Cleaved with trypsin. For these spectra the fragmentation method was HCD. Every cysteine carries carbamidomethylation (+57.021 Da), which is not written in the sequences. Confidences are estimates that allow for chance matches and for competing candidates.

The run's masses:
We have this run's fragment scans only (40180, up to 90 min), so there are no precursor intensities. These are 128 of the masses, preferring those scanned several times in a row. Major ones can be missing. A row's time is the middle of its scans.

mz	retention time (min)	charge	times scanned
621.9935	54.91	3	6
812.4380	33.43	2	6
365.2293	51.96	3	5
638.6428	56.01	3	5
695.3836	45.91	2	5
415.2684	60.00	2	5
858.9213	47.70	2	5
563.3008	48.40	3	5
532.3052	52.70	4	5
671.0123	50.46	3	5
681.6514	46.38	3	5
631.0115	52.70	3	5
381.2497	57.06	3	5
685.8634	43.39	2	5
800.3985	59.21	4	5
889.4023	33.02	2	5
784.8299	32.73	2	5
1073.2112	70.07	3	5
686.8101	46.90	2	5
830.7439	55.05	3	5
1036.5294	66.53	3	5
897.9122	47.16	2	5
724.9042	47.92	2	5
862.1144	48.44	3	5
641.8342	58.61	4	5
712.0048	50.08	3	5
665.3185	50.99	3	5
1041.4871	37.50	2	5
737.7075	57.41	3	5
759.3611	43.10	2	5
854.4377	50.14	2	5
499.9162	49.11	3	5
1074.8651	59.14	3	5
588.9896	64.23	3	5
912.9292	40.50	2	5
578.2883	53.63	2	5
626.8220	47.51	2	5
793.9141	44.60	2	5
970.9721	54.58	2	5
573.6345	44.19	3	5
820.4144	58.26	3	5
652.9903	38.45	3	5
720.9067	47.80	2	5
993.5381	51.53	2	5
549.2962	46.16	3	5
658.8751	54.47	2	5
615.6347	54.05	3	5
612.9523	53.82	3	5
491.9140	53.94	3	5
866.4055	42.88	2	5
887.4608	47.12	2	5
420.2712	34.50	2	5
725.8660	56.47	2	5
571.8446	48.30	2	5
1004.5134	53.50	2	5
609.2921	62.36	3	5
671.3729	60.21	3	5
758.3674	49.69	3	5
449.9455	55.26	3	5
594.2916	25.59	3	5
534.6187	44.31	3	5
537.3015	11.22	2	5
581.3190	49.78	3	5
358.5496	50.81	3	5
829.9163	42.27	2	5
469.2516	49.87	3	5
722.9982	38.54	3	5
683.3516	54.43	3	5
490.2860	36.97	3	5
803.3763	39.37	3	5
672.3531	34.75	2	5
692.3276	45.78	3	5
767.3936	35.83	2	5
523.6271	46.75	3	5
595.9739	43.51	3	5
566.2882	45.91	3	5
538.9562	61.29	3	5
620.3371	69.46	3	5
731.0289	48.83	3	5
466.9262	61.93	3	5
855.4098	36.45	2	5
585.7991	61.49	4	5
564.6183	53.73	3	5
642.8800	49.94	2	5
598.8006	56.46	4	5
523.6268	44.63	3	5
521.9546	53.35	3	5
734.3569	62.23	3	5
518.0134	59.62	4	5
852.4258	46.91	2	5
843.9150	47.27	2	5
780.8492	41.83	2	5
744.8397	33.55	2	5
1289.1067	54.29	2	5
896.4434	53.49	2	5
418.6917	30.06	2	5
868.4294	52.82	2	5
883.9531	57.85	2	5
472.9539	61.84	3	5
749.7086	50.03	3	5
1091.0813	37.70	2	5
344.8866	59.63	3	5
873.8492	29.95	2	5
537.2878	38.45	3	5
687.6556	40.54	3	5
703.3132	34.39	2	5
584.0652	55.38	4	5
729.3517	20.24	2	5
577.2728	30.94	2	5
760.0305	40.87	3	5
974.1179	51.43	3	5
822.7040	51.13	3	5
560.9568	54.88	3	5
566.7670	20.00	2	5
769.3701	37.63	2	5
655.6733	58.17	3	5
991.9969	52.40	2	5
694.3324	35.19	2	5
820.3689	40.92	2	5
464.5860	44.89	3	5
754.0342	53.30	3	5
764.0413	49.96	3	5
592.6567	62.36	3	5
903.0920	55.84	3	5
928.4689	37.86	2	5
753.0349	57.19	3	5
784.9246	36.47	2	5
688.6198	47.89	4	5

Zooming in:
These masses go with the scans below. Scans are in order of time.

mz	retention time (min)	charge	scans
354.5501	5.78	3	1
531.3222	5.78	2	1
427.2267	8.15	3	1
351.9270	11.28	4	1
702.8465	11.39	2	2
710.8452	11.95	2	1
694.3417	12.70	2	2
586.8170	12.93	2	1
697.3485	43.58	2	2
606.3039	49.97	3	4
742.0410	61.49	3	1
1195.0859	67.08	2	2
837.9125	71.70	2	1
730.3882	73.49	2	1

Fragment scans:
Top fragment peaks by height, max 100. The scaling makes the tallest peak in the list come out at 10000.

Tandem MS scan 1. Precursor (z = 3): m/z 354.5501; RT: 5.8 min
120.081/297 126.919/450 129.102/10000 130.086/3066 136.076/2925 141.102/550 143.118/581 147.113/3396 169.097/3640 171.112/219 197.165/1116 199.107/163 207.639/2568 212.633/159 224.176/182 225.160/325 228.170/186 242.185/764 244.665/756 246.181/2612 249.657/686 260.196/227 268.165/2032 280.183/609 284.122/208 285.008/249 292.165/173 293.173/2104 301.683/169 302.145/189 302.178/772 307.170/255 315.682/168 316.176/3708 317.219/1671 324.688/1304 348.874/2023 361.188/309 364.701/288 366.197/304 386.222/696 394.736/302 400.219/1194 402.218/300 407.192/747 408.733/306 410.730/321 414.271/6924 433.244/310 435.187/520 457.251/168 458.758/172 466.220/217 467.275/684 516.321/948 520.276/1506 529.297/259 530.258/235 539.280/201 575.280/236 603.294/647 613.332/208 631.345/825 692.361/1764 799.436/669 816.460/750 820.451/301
Proposed sequence: KIKYDPAVK
Reliability: 0.99
Close rivals: none
Fragment matches: {"y1-H2O+": 129.102, "y4+": 414.271, "b5-NH3++": 316.176, "internal PA": 169.097, "y1+": 147.113, "y1-NH3+": 130.086, "imm Y": 136.076, "y2+": 246.181, "y4++": 207.639, "internal PAV": 268.165, "prec-NH3+++": 348.874, "y6+": 692.361, "y3+": 317.219, "internal IKYD": 520.276, "b5++": 324.688, "b7-NH3++": 400.219, "b4-NH3+": 516.321, "b5-NH3+": 631.345, "b2+": 242.185, "b7+": 816.460, "internal KYD": 407.192, "y8++": 467.275, "b7-NH3+": 799.436, "internal AV-CO": 143.118, "internal PA-CO": 141.102, "b2-NH3+": 225.160, "y7++": 410.730, "b7++": 408.733, "y7+": 820.451, "y7-NH3++": 402.218, "b6-NH3++": 364.701, "y5+": 529.297, "internal AV": 171.112, "internal DPA": 284.122, "y2-H2O+": 228.170, "b2-H2O+": 224.176, "internal KY": 292.165, "y8-NH3++": 458.758, "b5-H2O++": 315.682}

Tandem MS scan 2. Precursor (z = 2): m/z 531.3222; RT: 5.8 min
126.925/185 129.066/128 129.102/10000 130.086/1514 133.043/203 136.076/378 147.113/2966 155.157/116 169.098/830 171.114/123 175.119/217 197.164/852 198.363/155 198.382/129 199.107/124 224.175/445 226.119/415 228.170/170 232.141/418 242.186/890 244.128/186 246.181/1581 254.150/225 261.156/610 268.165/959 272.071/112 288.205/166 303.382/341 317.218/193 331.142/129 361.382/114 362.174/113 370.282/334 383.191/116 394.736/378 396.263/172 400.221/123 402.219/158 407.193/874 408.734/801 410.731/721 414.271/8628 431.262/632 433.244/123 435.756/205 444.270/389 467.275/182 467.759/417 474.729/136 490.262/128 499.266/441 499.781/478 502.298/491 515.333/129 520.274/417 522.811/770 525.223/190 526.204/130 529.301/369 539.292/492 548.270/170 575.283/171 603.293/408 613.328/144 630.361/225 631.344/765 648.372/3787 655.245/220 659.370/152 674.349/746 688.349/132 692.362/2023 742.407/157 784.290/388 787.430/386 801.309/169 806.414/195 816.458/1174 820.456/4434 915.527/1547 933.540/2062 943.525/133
The same neutral mass as scan 1, in a different charge state and at about the same time. Recurring here: scan 1's y2+, y3+, y4+, y5+, y6+, y7+, y7++ and y8++.
Proposed sequence: KIKYDPAVK
Reliability: 0.99
Close rivals: none
Fragment matches: {"y1-H2O+": 129.102, "y4+": 414.271, "y7+": 820.456, "b5+": 648.372, "y1+": 147.113, "y8+": 933.540, "y6+": 692.362, "y2+": 246.181, "b8+": 915.527, "y1-NH3+": 130.086, "b7+": 816.458, "internal PAV": 268.165, "b2+": 242.186, "internal KYD": 407.193, "internal PA": 169.098, "b7++": 408.734, "prec-NH3++": 522.811, "b5-NH3+": 631.344, "y6-H2O+": 674.349, "y7++": 410.731, "b2-H2O+": 224.175, "internal IKYD": 520.274, "imm Y": 136.076, "y5+": 529.301, "b3+": 370.282, "b5-H2O+": 630.361, "y3+": 317.218, "y8++": 467.275, "y4-H2O+": 396.263, "y2-H2O+": 228.170, "y7-NH3++": 402.219, "b4-H2O+": 515.333, "b7-NH3++": 400.221, "internal AV": 171.114, "internal DPAV": 383.191}

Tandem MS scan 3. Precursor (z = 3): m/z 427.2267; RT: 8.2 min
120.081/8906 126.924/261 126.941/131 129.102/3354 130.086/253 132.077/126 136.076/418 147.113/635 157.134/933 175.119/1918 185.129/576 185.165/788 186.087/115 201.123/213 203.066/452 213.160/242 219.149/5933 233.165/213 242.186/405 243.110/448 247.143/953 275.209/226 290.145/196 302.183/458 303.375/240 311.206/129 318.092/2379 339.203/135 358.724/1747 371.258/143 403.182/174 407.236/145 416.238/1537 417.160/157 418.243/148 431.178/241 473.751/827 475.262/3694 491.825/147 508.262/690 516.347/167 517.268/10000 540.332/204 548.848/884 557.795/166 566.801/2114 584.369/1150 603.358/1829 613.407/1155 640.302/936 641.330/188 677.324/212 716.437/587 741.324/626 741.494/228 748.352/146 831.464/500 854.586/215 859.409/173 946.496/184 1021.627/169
Proposed sequence: FVSDDLKGKDR
Reliability: 0.99
Close rivals: none
Fragment matches: {"y9++": 517.268, "imm F": 120.081, "a2+": 219.149, "y4+": 475.262, "internal SDD": 318.092, "y10++": 566.801, "y1+": 175.119, "y5+": 603.358, "y6++": 358.724, "y7++": 416.238, "b2+": 247.143, "y8++": 473.751, "y9-H2O++": 508.262, "y6+": 716.437, "y7+": 831.464, "y5++": 302.183, "internal SD": 203.066, "internal LK": 242.186, "internal SDDL": 431.178, "y2+": 290.145, "y8+": 946.496, "y10-H2O++": 557.795, "internal VSDD": 417.160, "y3+": 418.243, "y7-H2O++": 407.236}
Further peaks fit a co-eluting peptide: LANQIKPGAIKK (3+, m/z 427.61): y1+ 147.113, b2+ 185.129, y2+ 275.209, y5+ 516.347, y6+ 613.407, y7+ 741.494, y8+ 854.586

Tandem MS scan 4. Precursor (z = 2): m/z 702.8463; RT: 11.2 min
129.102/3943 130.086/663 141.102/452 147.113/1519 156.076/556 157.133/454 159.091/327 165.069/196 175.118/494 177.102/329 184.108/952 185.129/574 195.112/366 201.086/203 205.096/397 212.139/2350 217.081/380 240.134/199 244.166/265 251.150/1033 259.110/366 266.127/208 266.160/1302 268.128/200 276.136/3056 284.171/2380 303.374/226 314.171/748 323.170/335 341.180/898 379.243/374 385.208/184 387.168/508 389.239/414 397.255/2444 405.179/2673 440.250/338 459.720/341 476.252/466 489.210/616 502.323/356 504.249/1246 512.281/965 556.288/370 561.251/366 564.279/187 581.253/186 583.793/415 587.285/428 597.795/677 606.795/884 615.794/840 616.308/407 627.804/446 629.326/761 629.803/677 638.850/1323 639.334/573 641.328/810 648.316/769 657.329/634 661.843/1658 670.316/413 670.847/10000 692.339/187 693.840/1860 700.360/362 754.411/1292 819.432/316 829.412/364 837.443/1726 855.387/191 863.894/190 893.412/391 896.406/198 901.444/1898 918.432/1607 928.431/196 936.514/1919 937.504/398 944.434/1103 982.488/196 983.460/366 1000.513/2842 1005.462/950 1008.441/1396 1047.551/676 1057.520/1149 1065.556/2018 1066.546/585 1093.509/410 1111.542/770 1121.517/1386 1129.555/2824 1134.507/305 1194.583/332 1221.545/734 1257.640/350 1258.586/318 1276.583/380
Proposed sequence: M(ox)KEVM(ox)LEDLHK
Reliability: 0.99
Close rivals: none
Fragment matches: {"prec-CH4SO++": 670.847, "y1-H2O+": 129.102, "b2+": 276.136, "y8+": 1000.513, "y9+": 1129.555, "b3+": 405.179, "y3+": 397.255, "y2+": 284.171, "b2-CH4SO+": 212.139, "y9-CH4SO+": 1065.556, "y8-CH4SO+": 936.514, "y7+": 901.444, "prec-H2O++": 693.840, "y7-CH4SO+": 837.443, "y1+": 147.113, "b8+": 1008.441, "b9+": 1121.517, "y2-H2O+": 266.160, "y6+": 754.411, "b4+": 504.249, "b9-CH4SO+": 1057.520, "b8-CH4SO+": 944.434, "y4+": 512.281, "b3-CH4SO+": 341.180, "y5+": 641.328, "y9-H2O+": 1111.542, "y10++": 629.326, "b10++": 629.803, "y1-NH3+": 130.086, "b3-H2O+": 387.168, "a4+": 476.252, "b5-CH4SO+": 587.285, "b7+": 893.412, "y3-H2O+": 379.243, "b2-NH3+": 259.110, "b7-CH4SO+": 829.412, "y10+": 1257.640, "b4-CH4SO+": 440.250, "b10-CH4SO+": 1194.583, "b10+": 1258.586, "y8-H2O+": 982.488}
Further peaks fit a co-eluting peptide: IASESPEQTGVCK (2+, m/z 703.33): b2+ 185.129, y5+ 564.279, y6+ 692.339, y8+ 918.432, y9+ 1005.462, y10+ 1134.507, y11+ 1221.545

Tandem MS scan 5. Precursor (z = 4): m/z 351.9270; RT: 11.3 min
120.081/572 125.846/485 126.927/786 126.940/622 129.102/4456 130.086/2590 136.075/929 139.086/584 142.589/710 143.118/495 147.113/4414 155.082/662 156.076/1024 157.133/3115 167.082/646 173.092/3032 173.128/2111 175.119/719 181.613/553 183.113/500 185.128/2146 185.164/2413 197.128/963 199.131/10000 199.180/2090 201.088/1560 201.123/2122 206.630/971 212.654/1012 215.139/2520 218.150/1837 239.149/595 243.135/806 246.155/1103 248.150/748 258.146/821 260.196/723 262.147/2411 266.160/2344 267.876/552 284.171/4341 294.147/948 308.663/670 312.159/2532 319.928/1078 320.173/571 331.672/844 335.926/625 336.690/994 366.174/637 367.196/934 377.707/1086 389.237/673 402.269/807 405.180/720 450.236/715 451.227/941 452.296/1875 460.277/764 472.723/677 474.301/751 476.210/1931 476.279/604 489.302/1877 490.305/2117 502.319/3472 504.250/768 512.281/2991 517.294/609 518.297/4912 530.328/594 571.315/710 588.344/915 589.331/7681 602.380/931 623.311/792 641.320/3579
Same neutral mass as scan 4, at another charge and at about the same time. Recurring here: that scan's b3+, b4+, y1+, y2+, y4+ and y5+.
Proposed sequence: M(ox)KEVM(ox)LEDLHK
Reliability: 0.99
Close rivals: none
Fragment matches: {"y3++": 199.131, "y1-H2O+": 129.102, "y1+": 147.113, "y2+": 284.171, "y5+": 641.320, "y4+": 512.281, "y1-NH3+": 130.086, "y5-H2O++": 312.159, "y2-H2O+": 266.160, "y6++": 377.707, "y7++": 451.227, "y5-H2O+": 623.311, "b4+": 504.250, "b3+": 405.180, "y2++": 142.589, "internal DLH": 366.174, "prec-CH4SO++++": 335.926}

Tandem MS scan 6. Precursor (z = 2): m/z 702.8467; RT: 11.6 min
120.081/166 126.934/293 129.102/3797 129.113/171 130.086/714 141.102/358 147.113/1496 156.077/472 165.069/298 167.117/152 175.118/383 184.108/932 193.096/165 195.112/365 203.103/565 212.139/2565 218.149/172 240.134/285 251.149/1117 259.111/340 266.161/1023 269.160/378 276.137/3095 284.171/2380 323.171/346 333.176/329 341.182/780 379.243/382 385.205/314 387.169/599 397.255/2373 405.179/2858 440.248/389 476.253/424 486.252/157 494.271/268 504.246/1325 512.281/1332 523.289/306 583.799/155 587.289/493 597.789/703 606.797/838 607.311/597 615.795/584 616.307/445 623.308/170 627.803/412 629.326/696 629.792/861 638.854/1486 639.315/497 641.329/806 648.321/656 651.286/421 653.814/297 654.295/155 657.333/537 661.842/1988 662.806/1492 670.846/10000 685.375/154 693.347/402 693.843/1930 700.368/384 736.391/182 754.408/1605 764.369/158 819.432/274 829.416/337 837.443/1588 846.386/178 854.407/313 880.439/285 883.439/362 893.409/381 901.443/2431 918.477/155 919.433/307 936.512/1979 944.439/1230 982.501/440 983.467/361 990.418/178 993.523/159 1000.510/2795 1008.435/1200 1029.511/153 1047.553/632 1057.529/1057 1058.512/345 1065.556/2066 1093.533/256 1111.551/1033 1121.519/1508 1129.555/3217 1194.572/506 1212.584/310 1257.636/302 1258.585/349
Same neutral mass as scan 5, in a different charge state and at about the same time. Shared peaks include that scan's b3+, b4+, y1+, y2+, y4+ and y5+.
Proposed sequence: M(ox)KEVM(ox)LEDLHK
Reliability: 0.99
Close rivals: none
Fragment matches: {"prec-CH4SO++": 670.846, "y1-H2O+": 129.102, "y9+": 1129.555, "b2+": 276.137, "b3+": 405.179, "y8+": 1000.510, "b2-CH4SO+": 212.139, "y7+": 901.443, "y2+": 284.171, "y3+": 397.255, "y9-CH4SO+": 1065.556, "y8-CH4SO+": 936.512, "prec-H2O++": 693.843, "y6+": 754.408, "y7-CH4SO+": 837.443, "b9+": 1121.519, "y1+": 147.113, "y4+": 512.281, "b4+": 504.246, "b8-CH4SO+": 944.439, "b8+": 1008.435, "internal LH": 251.149, "y9-H2O+": 1111.551, "y2-H2O+": 266.161, "b10++": 629.792, "y5+": 641.329, "b3-CH4SO+": 341.182, "y1-NH3+": 130.086, "y10++": 629.326, "b3-H2O+": 387.169, "b10-CH4SO+": 1194.572, "y8-H2O+": 982.501, "a4+": 476.253, "b5+": 651.286, "b4-CH4SO+": 440.248, "b6-CH4SO+": 700.368, "y3-H2O+": 379.243, "b7+": 893.409, "y7-H2O+": 883.439, "b10+": 1258.585, "b2-NH3+": 259.111, "b7-CH4SO+": 829.416, "y4-H2O+": 494.271, "y6-H2O+": 736.391, "b8-H2O+": 990.418, "y5-H2O+": 623.308, "b6+": 764.369}

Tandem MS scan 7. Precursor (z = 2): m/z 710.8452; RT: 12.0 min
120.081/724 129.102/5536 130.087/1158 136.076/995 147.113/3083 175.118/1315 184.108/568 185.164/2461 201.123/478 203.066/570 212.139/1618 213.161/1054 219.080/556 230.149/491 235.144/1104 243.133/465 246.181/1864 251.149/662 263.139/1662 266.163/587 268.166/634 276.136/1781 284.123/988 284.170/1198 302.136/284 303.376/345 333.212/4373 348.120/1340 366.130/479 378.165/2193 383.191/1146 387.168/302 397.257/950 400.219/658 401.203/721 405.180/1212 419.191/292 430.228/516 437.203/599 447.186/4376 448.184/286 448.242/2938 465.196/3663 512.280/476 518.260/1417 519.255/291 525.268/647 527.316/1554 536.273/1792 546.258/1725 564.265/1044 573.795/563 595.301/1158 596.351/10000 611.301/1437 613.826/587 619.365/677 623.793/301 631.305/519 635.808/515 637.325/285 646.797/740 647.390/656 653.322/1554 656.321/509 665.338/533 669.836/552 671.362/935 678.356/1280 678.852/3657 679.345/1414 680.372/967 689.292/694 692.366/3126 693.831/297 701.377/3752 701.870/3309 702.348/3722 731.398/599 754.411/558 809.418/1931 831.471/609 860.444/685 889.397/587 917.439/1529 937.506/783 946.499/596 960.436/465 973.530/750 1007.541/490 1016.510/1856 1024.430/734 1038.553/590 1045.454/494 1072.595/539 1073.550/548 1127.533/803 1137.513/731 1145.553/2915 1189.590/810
Compared with scan 5, the neutral mass is about 16.00 Da heavier. Recurring here: that scan's b3+, y1+, y2+ and y4+.
Proposed sequence: M(ox)KEVM(diox)LEDLHK
Reliability: 0.90
Close rivals: none
Fragment matches: {"y1-H2O+": 129.102, "y1+": 147.113, "y9+": 1145.553, "y8+": 1016.510, "b2+": 276.136, "b2-CH4SO+": 212.139, "y7+": 917.439, "b3+": 405.180, "y2+": 284.170, "y1-NH3+": 130.087, "y9-H2O++": 564.265, "y3+": 397.257, "y9-H2O+": 1127.533, "b8+": 1024.430, "b9+": 1137.513, "y2-H2O+": 266.163, "y6+": 754.411, "y4+": 512.280, "b8-CH4SO+": 960.436, "b3-H2O+": 387.168, "y10++": 637.325}

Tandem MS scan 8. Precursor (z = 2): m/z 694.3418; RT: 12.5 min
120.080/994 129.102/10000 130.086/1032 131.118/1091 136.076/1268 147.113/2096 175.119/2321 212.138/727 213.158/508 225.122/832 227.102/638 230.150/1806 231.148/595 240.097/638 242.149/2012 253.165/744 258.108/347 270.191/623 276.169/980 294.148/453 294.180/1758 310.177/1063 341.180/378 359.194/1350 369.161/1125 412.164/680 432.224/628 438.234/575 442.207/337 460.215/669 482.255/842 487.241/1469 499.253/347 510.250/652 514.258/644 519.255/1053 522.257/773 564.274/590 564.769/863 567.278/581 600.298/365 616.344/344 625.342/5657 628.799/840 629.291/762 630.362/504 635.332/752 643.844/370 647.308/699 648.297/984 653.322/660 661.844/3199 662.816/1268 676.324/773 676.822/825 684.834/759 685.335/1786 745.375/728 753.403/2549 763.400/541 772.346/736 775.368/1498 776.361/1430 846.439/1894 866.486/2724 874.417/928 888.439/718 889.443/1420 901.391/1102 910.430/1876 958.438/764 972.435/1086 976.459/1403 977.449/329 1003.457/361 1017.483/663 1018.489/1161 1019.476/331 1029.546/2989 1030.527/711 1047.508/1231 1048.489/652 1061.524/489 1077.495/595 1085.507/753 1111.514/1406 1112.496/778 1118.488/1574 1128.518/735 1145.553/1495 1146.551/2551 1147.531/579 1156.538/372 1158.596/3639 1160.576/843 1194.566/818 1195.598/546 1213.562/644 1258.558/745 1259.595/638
Proposed sequence: LRDEEEEAIAGR
Reliability: 0.90
Close rivals: none
Fragment matches: {"y1+": 175.119, "prec-H2O++": 685.335, "y10+": 1118.488, "b7+": 901.391, "b8+": 972.435, "y8+": 874.417, "y11-H2O++": 628.799, "y11-NH3++": 629.291, "b9+": 1085.507, "b2-NH3+": 253.165, "b6+": 772.346, "y7+": 745.375, "b4+": 514.258, "b11+": 1213.562, "b2+": 270.191, "b10+": 1156.538, "y9+": 1003.457, "y6+": 616.344}

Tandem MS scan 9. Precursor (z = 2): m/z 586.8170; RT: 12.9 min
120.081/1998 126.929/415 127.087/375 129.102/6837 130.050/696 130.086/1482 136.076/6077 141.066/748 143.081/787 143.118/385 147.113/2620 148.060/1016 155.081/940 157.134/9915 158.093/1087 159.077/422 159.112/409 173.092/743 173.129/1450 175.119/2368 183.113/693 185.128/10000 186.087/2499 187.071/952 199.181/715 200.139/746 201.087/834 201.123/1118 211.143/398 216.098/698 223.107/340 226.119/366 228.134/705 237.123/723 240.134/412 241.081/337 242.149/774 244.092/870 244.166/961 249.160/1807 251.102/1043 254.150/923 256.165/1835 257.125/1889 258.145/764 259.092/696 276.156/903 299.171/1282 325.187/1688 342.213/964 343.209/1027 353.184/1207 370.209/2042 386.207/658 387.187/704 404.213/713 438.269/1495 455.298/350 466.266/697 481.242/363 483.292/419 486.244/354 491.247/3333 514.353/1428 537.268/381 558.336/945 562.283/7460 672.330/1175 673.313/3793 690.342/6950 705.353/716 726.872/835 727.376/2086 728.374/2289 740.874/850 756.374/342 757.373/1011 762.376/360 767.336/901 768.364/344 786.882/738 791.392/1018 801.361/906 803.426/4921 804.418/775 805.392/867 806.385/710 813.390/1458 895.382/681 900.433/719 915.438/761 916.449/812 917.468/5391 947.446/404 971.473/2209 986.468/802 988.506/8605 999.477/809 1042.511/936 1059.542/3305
Proposed sequence: LAANLQASQEK
Reliability: 0.99
Close rivals: none
Fragment matches: {"b2+": 185.128, "a2+": 157.134, "y9+": 988.506, "y5+": 562.283, "y6+": 690.342, "y1-H2O+": 129.102, "y8+": 917.468, "y7+": 803.426, "y6-NH3+": 673.313, "y4+": 491.247, "y10+": 1059.542, "y1+": 147.113, "internal AN": 186.087, "y9-NH3+": 971.473, "b4+": 370.209, "internal AAN": 257.125, "b3+": 256.165, "y1-NH3+": 130.086, "internal ANL": 299.171, "b4-NH3+": 353.184, "y6-H2O+": 672.330, "internal AN-CO": 158.093, "a4+": 342.213, "y10-NH3+": 1042.511, "y2+": 276.156, "internal AA": 143.081, "internal LQ": 242.149, "y2-H2O+": 258.145, "internal AS-H2O": 141.066, "internal NL-CO": 200.139, "y3+": 404.213, "internal NL": 228.134, "y3-NH3+": 387.187, "internal SQ": 216.098, "b5-NH3+": 466.266, "y3-H2O+": 386.207, "internal AS": 159.077, "b5+": 483.292, "y9-NH3++": 486.244, "a5+": 455.298}

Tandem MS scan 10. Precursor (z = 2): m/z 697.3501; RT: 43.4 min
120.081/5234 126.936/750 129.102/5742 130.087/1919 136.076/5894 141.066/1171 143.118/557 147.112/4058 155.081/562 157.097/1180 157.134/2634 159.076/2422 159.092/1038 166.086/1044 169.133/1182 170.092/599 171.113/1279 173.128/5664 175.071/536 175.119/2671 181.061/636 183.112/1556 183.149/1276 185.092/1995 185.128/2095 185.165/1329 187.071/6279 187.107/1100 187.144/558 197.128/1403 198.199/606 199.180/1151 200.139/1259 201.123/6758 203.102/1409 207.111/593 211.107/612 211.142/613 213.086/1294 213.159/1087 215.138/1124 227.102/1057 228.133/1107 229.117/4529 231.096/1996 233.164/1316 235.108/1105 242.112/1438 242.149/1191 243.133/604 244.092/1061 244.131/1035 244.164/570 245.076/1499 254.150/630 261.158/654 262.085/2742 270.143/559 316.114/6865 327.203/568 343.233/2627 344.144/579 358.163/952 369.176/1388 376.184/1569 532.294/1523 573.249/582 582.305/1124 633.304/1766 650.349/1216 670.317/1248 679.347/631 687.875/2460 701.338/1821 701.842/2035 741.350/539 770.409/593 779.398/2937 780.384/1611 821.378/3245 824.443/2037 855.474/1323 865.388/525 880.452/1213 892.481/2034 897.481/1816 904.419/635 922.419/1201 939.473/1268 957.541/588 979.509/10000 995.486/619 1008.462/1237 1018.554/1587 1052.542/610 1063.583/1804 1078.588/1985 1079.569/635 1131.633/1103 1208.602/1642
Proposed sequence: ADEVSIENEFIK
Reliability: 0.99
Close rivals: none
Fragment matches: {"y8+": 979.509, "b3+": 316.114, "b2+": 187.071, "y1-H2O+": 129.102, "imm F": 120.081, "y1+": 147.112, "y6+": 779.398, "a2+": 159.076, "y7+": 892.481, "y9+": 1078.588, "y1-NH3+": 130.087, "y5+": 650.349, "internal DEV": 344.144}

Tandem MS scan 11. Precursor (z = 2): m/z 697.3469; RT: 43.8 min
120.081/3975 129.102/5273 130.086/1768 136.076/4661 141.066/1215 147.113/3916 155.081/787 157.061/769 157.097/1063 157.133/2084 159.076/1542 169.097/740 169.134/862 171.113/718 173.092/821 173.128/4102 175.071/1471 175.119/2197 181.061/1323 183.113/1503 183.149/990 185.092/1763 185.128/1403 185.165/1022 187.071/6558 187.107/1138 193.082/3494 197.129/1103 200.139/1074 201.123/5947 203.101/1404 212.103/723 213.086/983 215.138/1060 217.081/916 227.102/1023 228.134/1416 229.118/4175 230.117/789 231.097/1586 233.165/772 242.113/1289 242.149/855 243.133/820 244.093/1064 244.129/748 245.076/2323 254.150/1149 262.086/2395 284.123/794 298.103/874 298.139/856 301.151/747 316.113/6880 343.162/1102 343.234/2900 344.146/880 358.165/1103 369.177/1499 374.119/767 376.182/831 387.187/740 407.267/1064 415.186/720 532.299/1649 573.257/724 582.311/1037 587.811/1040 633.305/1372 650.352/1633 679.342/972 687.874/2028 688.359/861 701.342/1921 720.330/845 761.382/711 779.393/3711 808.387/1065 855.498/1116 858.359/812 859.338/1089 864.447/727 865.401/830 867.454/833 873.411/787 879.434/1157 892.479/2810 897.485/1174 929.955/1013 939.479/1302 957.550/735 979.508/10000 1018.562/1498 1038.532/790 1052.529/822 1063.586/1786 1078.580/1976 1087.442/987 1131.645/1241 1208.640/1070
The same precursor as scan 10 and at about the same time. Recurring here: that scan's b2+, b3+, y1+, y5+, y6+, y7+, y8+ and y9+.
Proposed sequence: ADEVSIENEFIK
Reliability: 0.99
Close rivals: none
Fragment matches: {"y8+": 979.508, "b3+": 316.113, "b2+": 187.071, "y1-H2O+": 129.102, "imm F": 120.081, "y1+": 147.113, "y6+": 779.393, "y7+": 892.479, "y9+": 1078.580, "y1-NH3+": 130.086, "y5+": 650.352, "a2+": 159.076, "y3+": 407.267, "internal DEV": 344.146, "b3-H2O+": 298.103, "a4+": 387.187, "b4+": 415.186, "y6-H2O+": 761.382}

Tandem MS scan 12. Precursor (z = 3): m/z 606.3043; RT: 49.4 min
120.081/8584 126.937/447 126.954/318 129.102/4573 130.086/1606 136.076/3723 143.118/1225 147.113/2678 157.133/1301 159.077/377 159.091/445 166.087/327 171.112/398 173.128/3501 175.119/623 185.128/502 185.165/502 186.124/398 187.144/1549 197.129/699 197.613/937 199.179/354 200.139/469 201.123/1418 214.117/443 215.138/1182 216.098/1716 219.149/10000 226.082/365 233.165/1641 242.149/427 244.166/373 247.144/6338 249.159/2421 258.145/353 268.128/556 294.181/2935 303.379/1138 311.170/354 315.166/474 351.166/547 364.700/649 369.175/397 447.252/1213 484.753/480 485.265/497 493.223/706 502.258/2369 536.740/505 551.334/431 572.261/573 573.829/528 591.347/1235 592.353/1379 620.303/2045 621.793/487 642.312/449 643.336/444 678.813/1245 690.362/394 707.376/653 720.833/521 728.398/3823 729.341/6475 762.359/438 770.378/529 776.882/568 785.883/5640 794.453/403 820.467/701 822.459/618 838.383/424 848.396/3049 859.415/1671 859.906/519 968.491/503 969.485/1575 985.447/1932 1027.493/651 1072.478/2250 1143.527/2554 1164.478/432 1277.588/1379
Proposed sequence: VFITNVASHGGNPNDFK
Reliability: 0.99
Close rivals: none
Fragment matches: {"a2+": 219.149, "imm F": 120.081, "y14++": 729.341, "b2+": 247.144, "y15++": 785.883, "y1-H2O+": 129.102, "b7-NH3+": 728.398, "y8+": 848.396, "y2+": 294.181, "y1+": 147.113, "y11+": 1143.527, "y10+": 1072.478, "y5+": 620.303, "y9+": 985.447, "internal TN": 216.098, "y16++": 859.415, "y1-NH3+": 130.086, "internal IT-CO": 187.144, "y13++": 678.813, "internal VA-CO": 143.118, "internal IT": 215.138, "y9++": 493.223, "internal IT-H2O": 197.129, "y11++": 572.261, "y15-H2O++": 776.882, "y14-NH3++": 720.833, "y10++": 536.740, "b9++": 485.265, "y12++": 621.793, "internal TNV": 315.166, "internal NV": 214.117, "b15++": 762.359, "internal NV-CO": 186.124, "internal VA": 171.112, "internal AS": 159.077, "internal VAS": 258.145}

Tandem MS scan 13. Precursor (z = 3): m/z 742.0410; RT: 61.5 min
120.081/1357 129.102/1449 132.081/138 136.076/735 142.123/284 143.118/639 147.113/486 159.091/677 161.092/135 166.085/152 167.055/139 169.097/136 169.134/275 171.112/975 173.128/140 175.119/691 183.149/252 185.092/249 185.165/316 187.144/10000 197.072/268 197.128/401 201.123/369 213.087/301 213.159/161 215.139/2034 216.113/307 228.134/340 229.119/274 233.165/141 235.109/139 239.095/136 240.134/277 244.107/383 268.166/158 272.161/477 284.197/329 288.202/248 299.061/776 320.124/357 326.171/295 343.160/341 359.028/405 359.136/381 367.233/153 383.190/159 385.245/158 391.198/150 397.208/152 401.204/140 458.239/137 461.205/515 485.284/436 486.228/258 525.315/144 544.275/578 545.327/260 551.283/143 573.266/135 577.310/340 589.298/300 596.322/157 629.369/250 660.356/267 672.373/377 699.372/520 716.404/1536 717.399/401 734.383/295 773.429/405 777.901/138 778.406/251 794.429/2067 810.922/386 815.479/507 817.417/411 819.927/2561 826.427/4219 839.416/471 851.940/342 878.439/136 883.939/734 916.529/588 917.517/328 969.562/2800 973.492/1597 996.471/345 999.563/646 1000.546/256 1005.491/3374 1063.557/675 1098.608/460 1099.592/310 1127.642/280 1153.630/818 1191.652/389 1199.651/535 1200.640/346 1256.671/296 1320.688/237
Proposed sequence: TIGWDPSFEKM(ox)TVSNNILR
Reliability: 0.99
Close rivals: none
Fragment matches: {"a2+": 187.144, "y14++": 826.427, "y17++": 1005.491, "y14-CH4SO++": 794.429, "b2+": 215.139, "y17-CH4SO++": 973.492, "y6+": 716.404, "imm F": 120.081, "internal IG": 171.112, "y15++": 883.939, "y1+": 175.119, "imm W": 159.091, "y9+": 1063.557, "y9-CH4SO+": 999.563, "internal IG-CO": 143.118, "y8+": 916.529, "y6-NH3+": 699.372, "internal PSFE": 461.205, "y7+": 815.479, "b3+": 272.161, "y14-H2O++": 817.417, "b2-H2O+": 197.128, "y10+": 1191.652, "internal GW": 244.107, "internal GWD": 359.136, "internal TV": 201.123, "y15-CH4SO++": 851.940, "internal NI": 228.134, "internal GW-CO": 216.113, "internal DP": 213.087, "internal PSFEK": 589.298, "y12++": 734.383, "y13++ isotope": 778.406, "y5+": 629.369, "internal PS": 185.092, "y2+": 288.202, "y11+": 1320.688, "internal TV-CO": 173.128, "internal SF": 235.109, "y13++": 777.901, "b4+": 458.239, "b5+": 573.266}

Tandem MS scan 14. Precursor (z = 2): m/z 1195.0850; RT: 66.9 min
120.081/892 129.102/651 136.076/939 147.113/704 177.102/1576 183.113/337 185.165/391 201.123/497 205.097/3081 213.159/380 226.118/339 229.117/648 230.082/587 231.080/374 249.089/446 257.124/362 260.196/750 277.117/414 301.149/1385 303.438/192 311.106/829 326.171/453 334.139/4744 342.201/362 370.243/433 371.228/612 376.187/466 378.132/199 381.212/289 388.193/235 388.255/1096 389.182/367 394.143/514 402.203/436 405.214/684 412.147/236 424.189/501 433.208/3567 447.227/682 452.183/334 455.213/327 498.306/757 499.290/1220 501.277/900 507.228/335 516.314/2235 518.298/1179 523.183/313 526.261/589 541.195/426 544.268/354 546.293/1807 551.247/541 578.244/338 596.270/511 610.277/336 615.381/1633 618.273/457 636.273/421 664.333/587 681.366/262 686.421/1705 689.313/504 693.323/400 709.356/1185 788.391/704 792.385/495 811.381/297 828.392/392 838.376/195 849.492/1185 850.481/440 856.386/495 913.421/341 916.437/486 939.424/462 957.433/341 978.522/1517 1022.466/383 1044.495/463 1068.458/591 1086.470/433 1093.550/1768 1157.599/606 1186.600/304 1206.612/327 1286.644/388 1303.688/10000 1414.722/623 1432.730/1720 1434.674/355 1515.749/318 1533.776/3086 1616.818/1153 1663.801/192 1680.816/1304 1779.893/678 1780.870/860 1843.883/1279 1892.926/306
Proposed sequence: GFEVLYM(ox)TEPIDEYAVQQLK
Reliability: 0.99
Close rivals: none
Fragment matches: {"y11+": 1303.688, "b3+": 334.139, "b4+": 433.208, "y13+": 1533.776, "b2+": 205.097, "y4+": 516.314, "b5+": 546.293, "y9+": 1093.550, "y12+": 1432.730, "y6+": 686.421, "y5+": 615.381, "a2+": 177.102, "y8+": 978.522, "y14+": 1680.816, "y15+": 1843.883, "y4-NH3+": 499.290, "b6+": 709.356, "a5+": 518.298, "y14-CH4SO+": 1616.818, "y3+": 388.255, "imm Y": 136.076, "imm F": 120.081, "internal YM(ox)": 311.106, "y4-H2O+": 498.306, "y2+": 260.196, "y1+": 147.113, "a4+": 405.214, "y1-H2O+": 129.102, "internal EV": 229.117, "y12-H2O+": 1414.722, "y3-NH3+": 371.228, "internal PIDEYA": 689.313, "internal LYM(ox)": 424.189, "internal EV-CO": 201.123, "b7+": 856.386, "internal FEV": 376.187, "b8-H2O+": 939.424, "internal PIDEY": 618.273, "internal PID": 326.171, "internal M(ox)T": 249.089, "b9+": 1086.470, "y3-H2O+": 370.243, "internal YM(ox)TE": 541.195, "internal FE": 277.117, "a7+": 828.392, "internal VL-CO": 185.165, "internal VL": 213.159, "internal M(ox)T-H2O": 231.080, "internal QQ": 257.124, "internal EVL": 342.201, "b8+": 957.433, "internal EPID": 455.213, "internal M(ox)TE": 378.132, "b7-H2O+": 838.376, "y14-NH3+": 1663.801}

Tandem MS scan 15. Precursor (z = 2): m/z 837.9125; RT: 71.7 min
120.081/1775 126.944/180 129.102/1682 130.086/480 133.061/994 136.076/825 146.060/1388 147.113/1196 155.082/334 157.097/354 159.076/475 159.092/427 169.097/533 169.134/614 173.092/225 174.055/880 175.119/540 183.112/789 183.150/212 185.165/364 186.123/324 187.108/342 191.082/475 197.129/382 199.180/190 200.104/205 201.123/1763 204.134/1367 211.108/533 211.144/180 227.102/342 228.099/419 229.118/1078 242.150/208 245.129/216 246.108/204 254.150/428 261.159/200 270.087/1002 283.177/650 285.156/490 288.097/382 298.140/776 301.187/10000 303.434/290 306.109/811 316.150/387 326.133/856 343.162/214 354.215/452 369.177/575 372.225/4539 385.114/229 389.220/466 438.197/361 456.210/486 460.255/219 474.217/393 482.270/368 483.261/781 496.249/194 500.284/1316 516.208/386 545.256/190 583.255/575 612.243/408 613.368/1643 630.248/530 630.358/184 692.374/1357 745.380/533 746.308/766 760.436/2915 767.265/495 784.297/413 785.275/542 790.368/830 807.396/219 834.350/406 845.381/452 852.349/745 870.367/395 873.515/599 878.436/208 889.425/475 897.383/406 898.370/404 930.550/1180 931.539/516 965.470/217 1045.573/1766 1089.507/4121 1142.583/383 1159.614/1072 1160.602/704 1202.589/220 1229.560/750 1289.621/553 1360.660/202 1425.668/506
Proposed sequence: NISASLPFVYCFEK
Reliability: 0.99
Close rivals: none
Fragment matches: {"y8+": 1089.507, "imm F": 120.081, "y1-H2O+": 129.102, "y1+": 147.113, "imm Y": 136.076, "b3-NH3+": 298.140, "y4+": 583.255, "b4-NH3+": 369.177, "y10+": 1289.621, "b2-NH3+": 211.108, "b5-NH3+": 456.210, "y1-NH3+": 130.086, "y6+": 845.381, "y9+": 1202.589, "y11+": 1360.660, "y8++": 545.256}

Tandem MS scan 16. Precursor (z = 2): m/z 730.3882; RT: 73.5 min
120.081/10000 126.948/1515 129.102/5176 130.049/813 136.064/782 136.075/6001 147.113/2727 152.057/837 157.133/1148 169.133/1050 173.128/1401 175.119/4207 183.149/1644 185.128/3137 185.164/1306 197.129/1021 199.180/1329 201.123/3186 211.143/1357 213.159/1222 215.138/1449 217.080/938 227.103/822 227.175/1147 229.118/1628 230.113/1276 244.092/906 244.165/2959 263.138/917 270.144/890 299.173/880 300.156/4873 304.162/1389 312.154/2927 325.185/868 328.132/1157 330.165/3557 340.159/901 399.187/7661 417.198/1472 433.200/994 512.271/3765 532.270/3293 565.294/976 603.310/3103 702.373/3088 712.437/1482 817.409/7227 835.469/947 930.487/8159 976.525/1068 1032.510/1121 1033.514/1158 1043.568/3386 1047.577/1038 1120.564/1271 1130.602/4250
Proposed sequence: (ac)-SSLSLLDVAVEER
Reliability: 0.99
Close rivals: none
Fragment matches: {"y8+": 930.487, "b4-H2O+": 399.187, "y7+": 817.409, "internal AVE": 300.156, "y10+": 1130.602, "y1+": 175.119, "b5-H2O+": 512.271, "b3+": 330.165, "y9+": 1043.568, "y4+": 532.270, "internal SL": 201.123, "y5+": 603.310, "y6+": 702.373, "b3-H2O+": 312.154, "internal LD": 229.118, "b4+": 417.198, "internal SL-CO": 173.128, "y2+": 304.162, "internal LL-CO": 199.180, "internal LL": 227.175, "y3+": 433.200, "b2+": 217.080, "b1+": 130.049}

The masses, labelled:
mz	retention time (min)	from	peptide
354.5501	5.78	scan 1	KIKYDPAVK
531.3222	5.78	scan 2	KIKYDPAVK
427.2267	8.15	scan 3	FVSDDLKGKDR
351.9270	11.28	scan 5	M(ox)KEVM(ox)LEDLHK
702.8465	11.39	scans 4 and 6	M(ox)KEVM(ox)LEDLHK
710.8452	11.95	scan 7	M(ox)KEVM(diox)LEDLHK
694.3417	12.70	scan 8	LRDEEEEAIAGR
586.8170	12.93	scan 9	LAANLQASQEK
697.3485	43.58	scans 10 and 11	ADEVSIENEFIK
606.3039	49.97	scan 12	VFITNVASHGGNPNDFK
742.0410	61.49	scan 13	TIGWDPSFEKM(ox)TVSNNILR
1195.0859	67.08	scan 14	GFEVLYM(ox)TEPIDEYAVQQLK
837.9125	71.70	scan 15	NISASLPFVYCFEK
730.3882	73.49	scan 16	(ac)-SSLSLLDVAVEER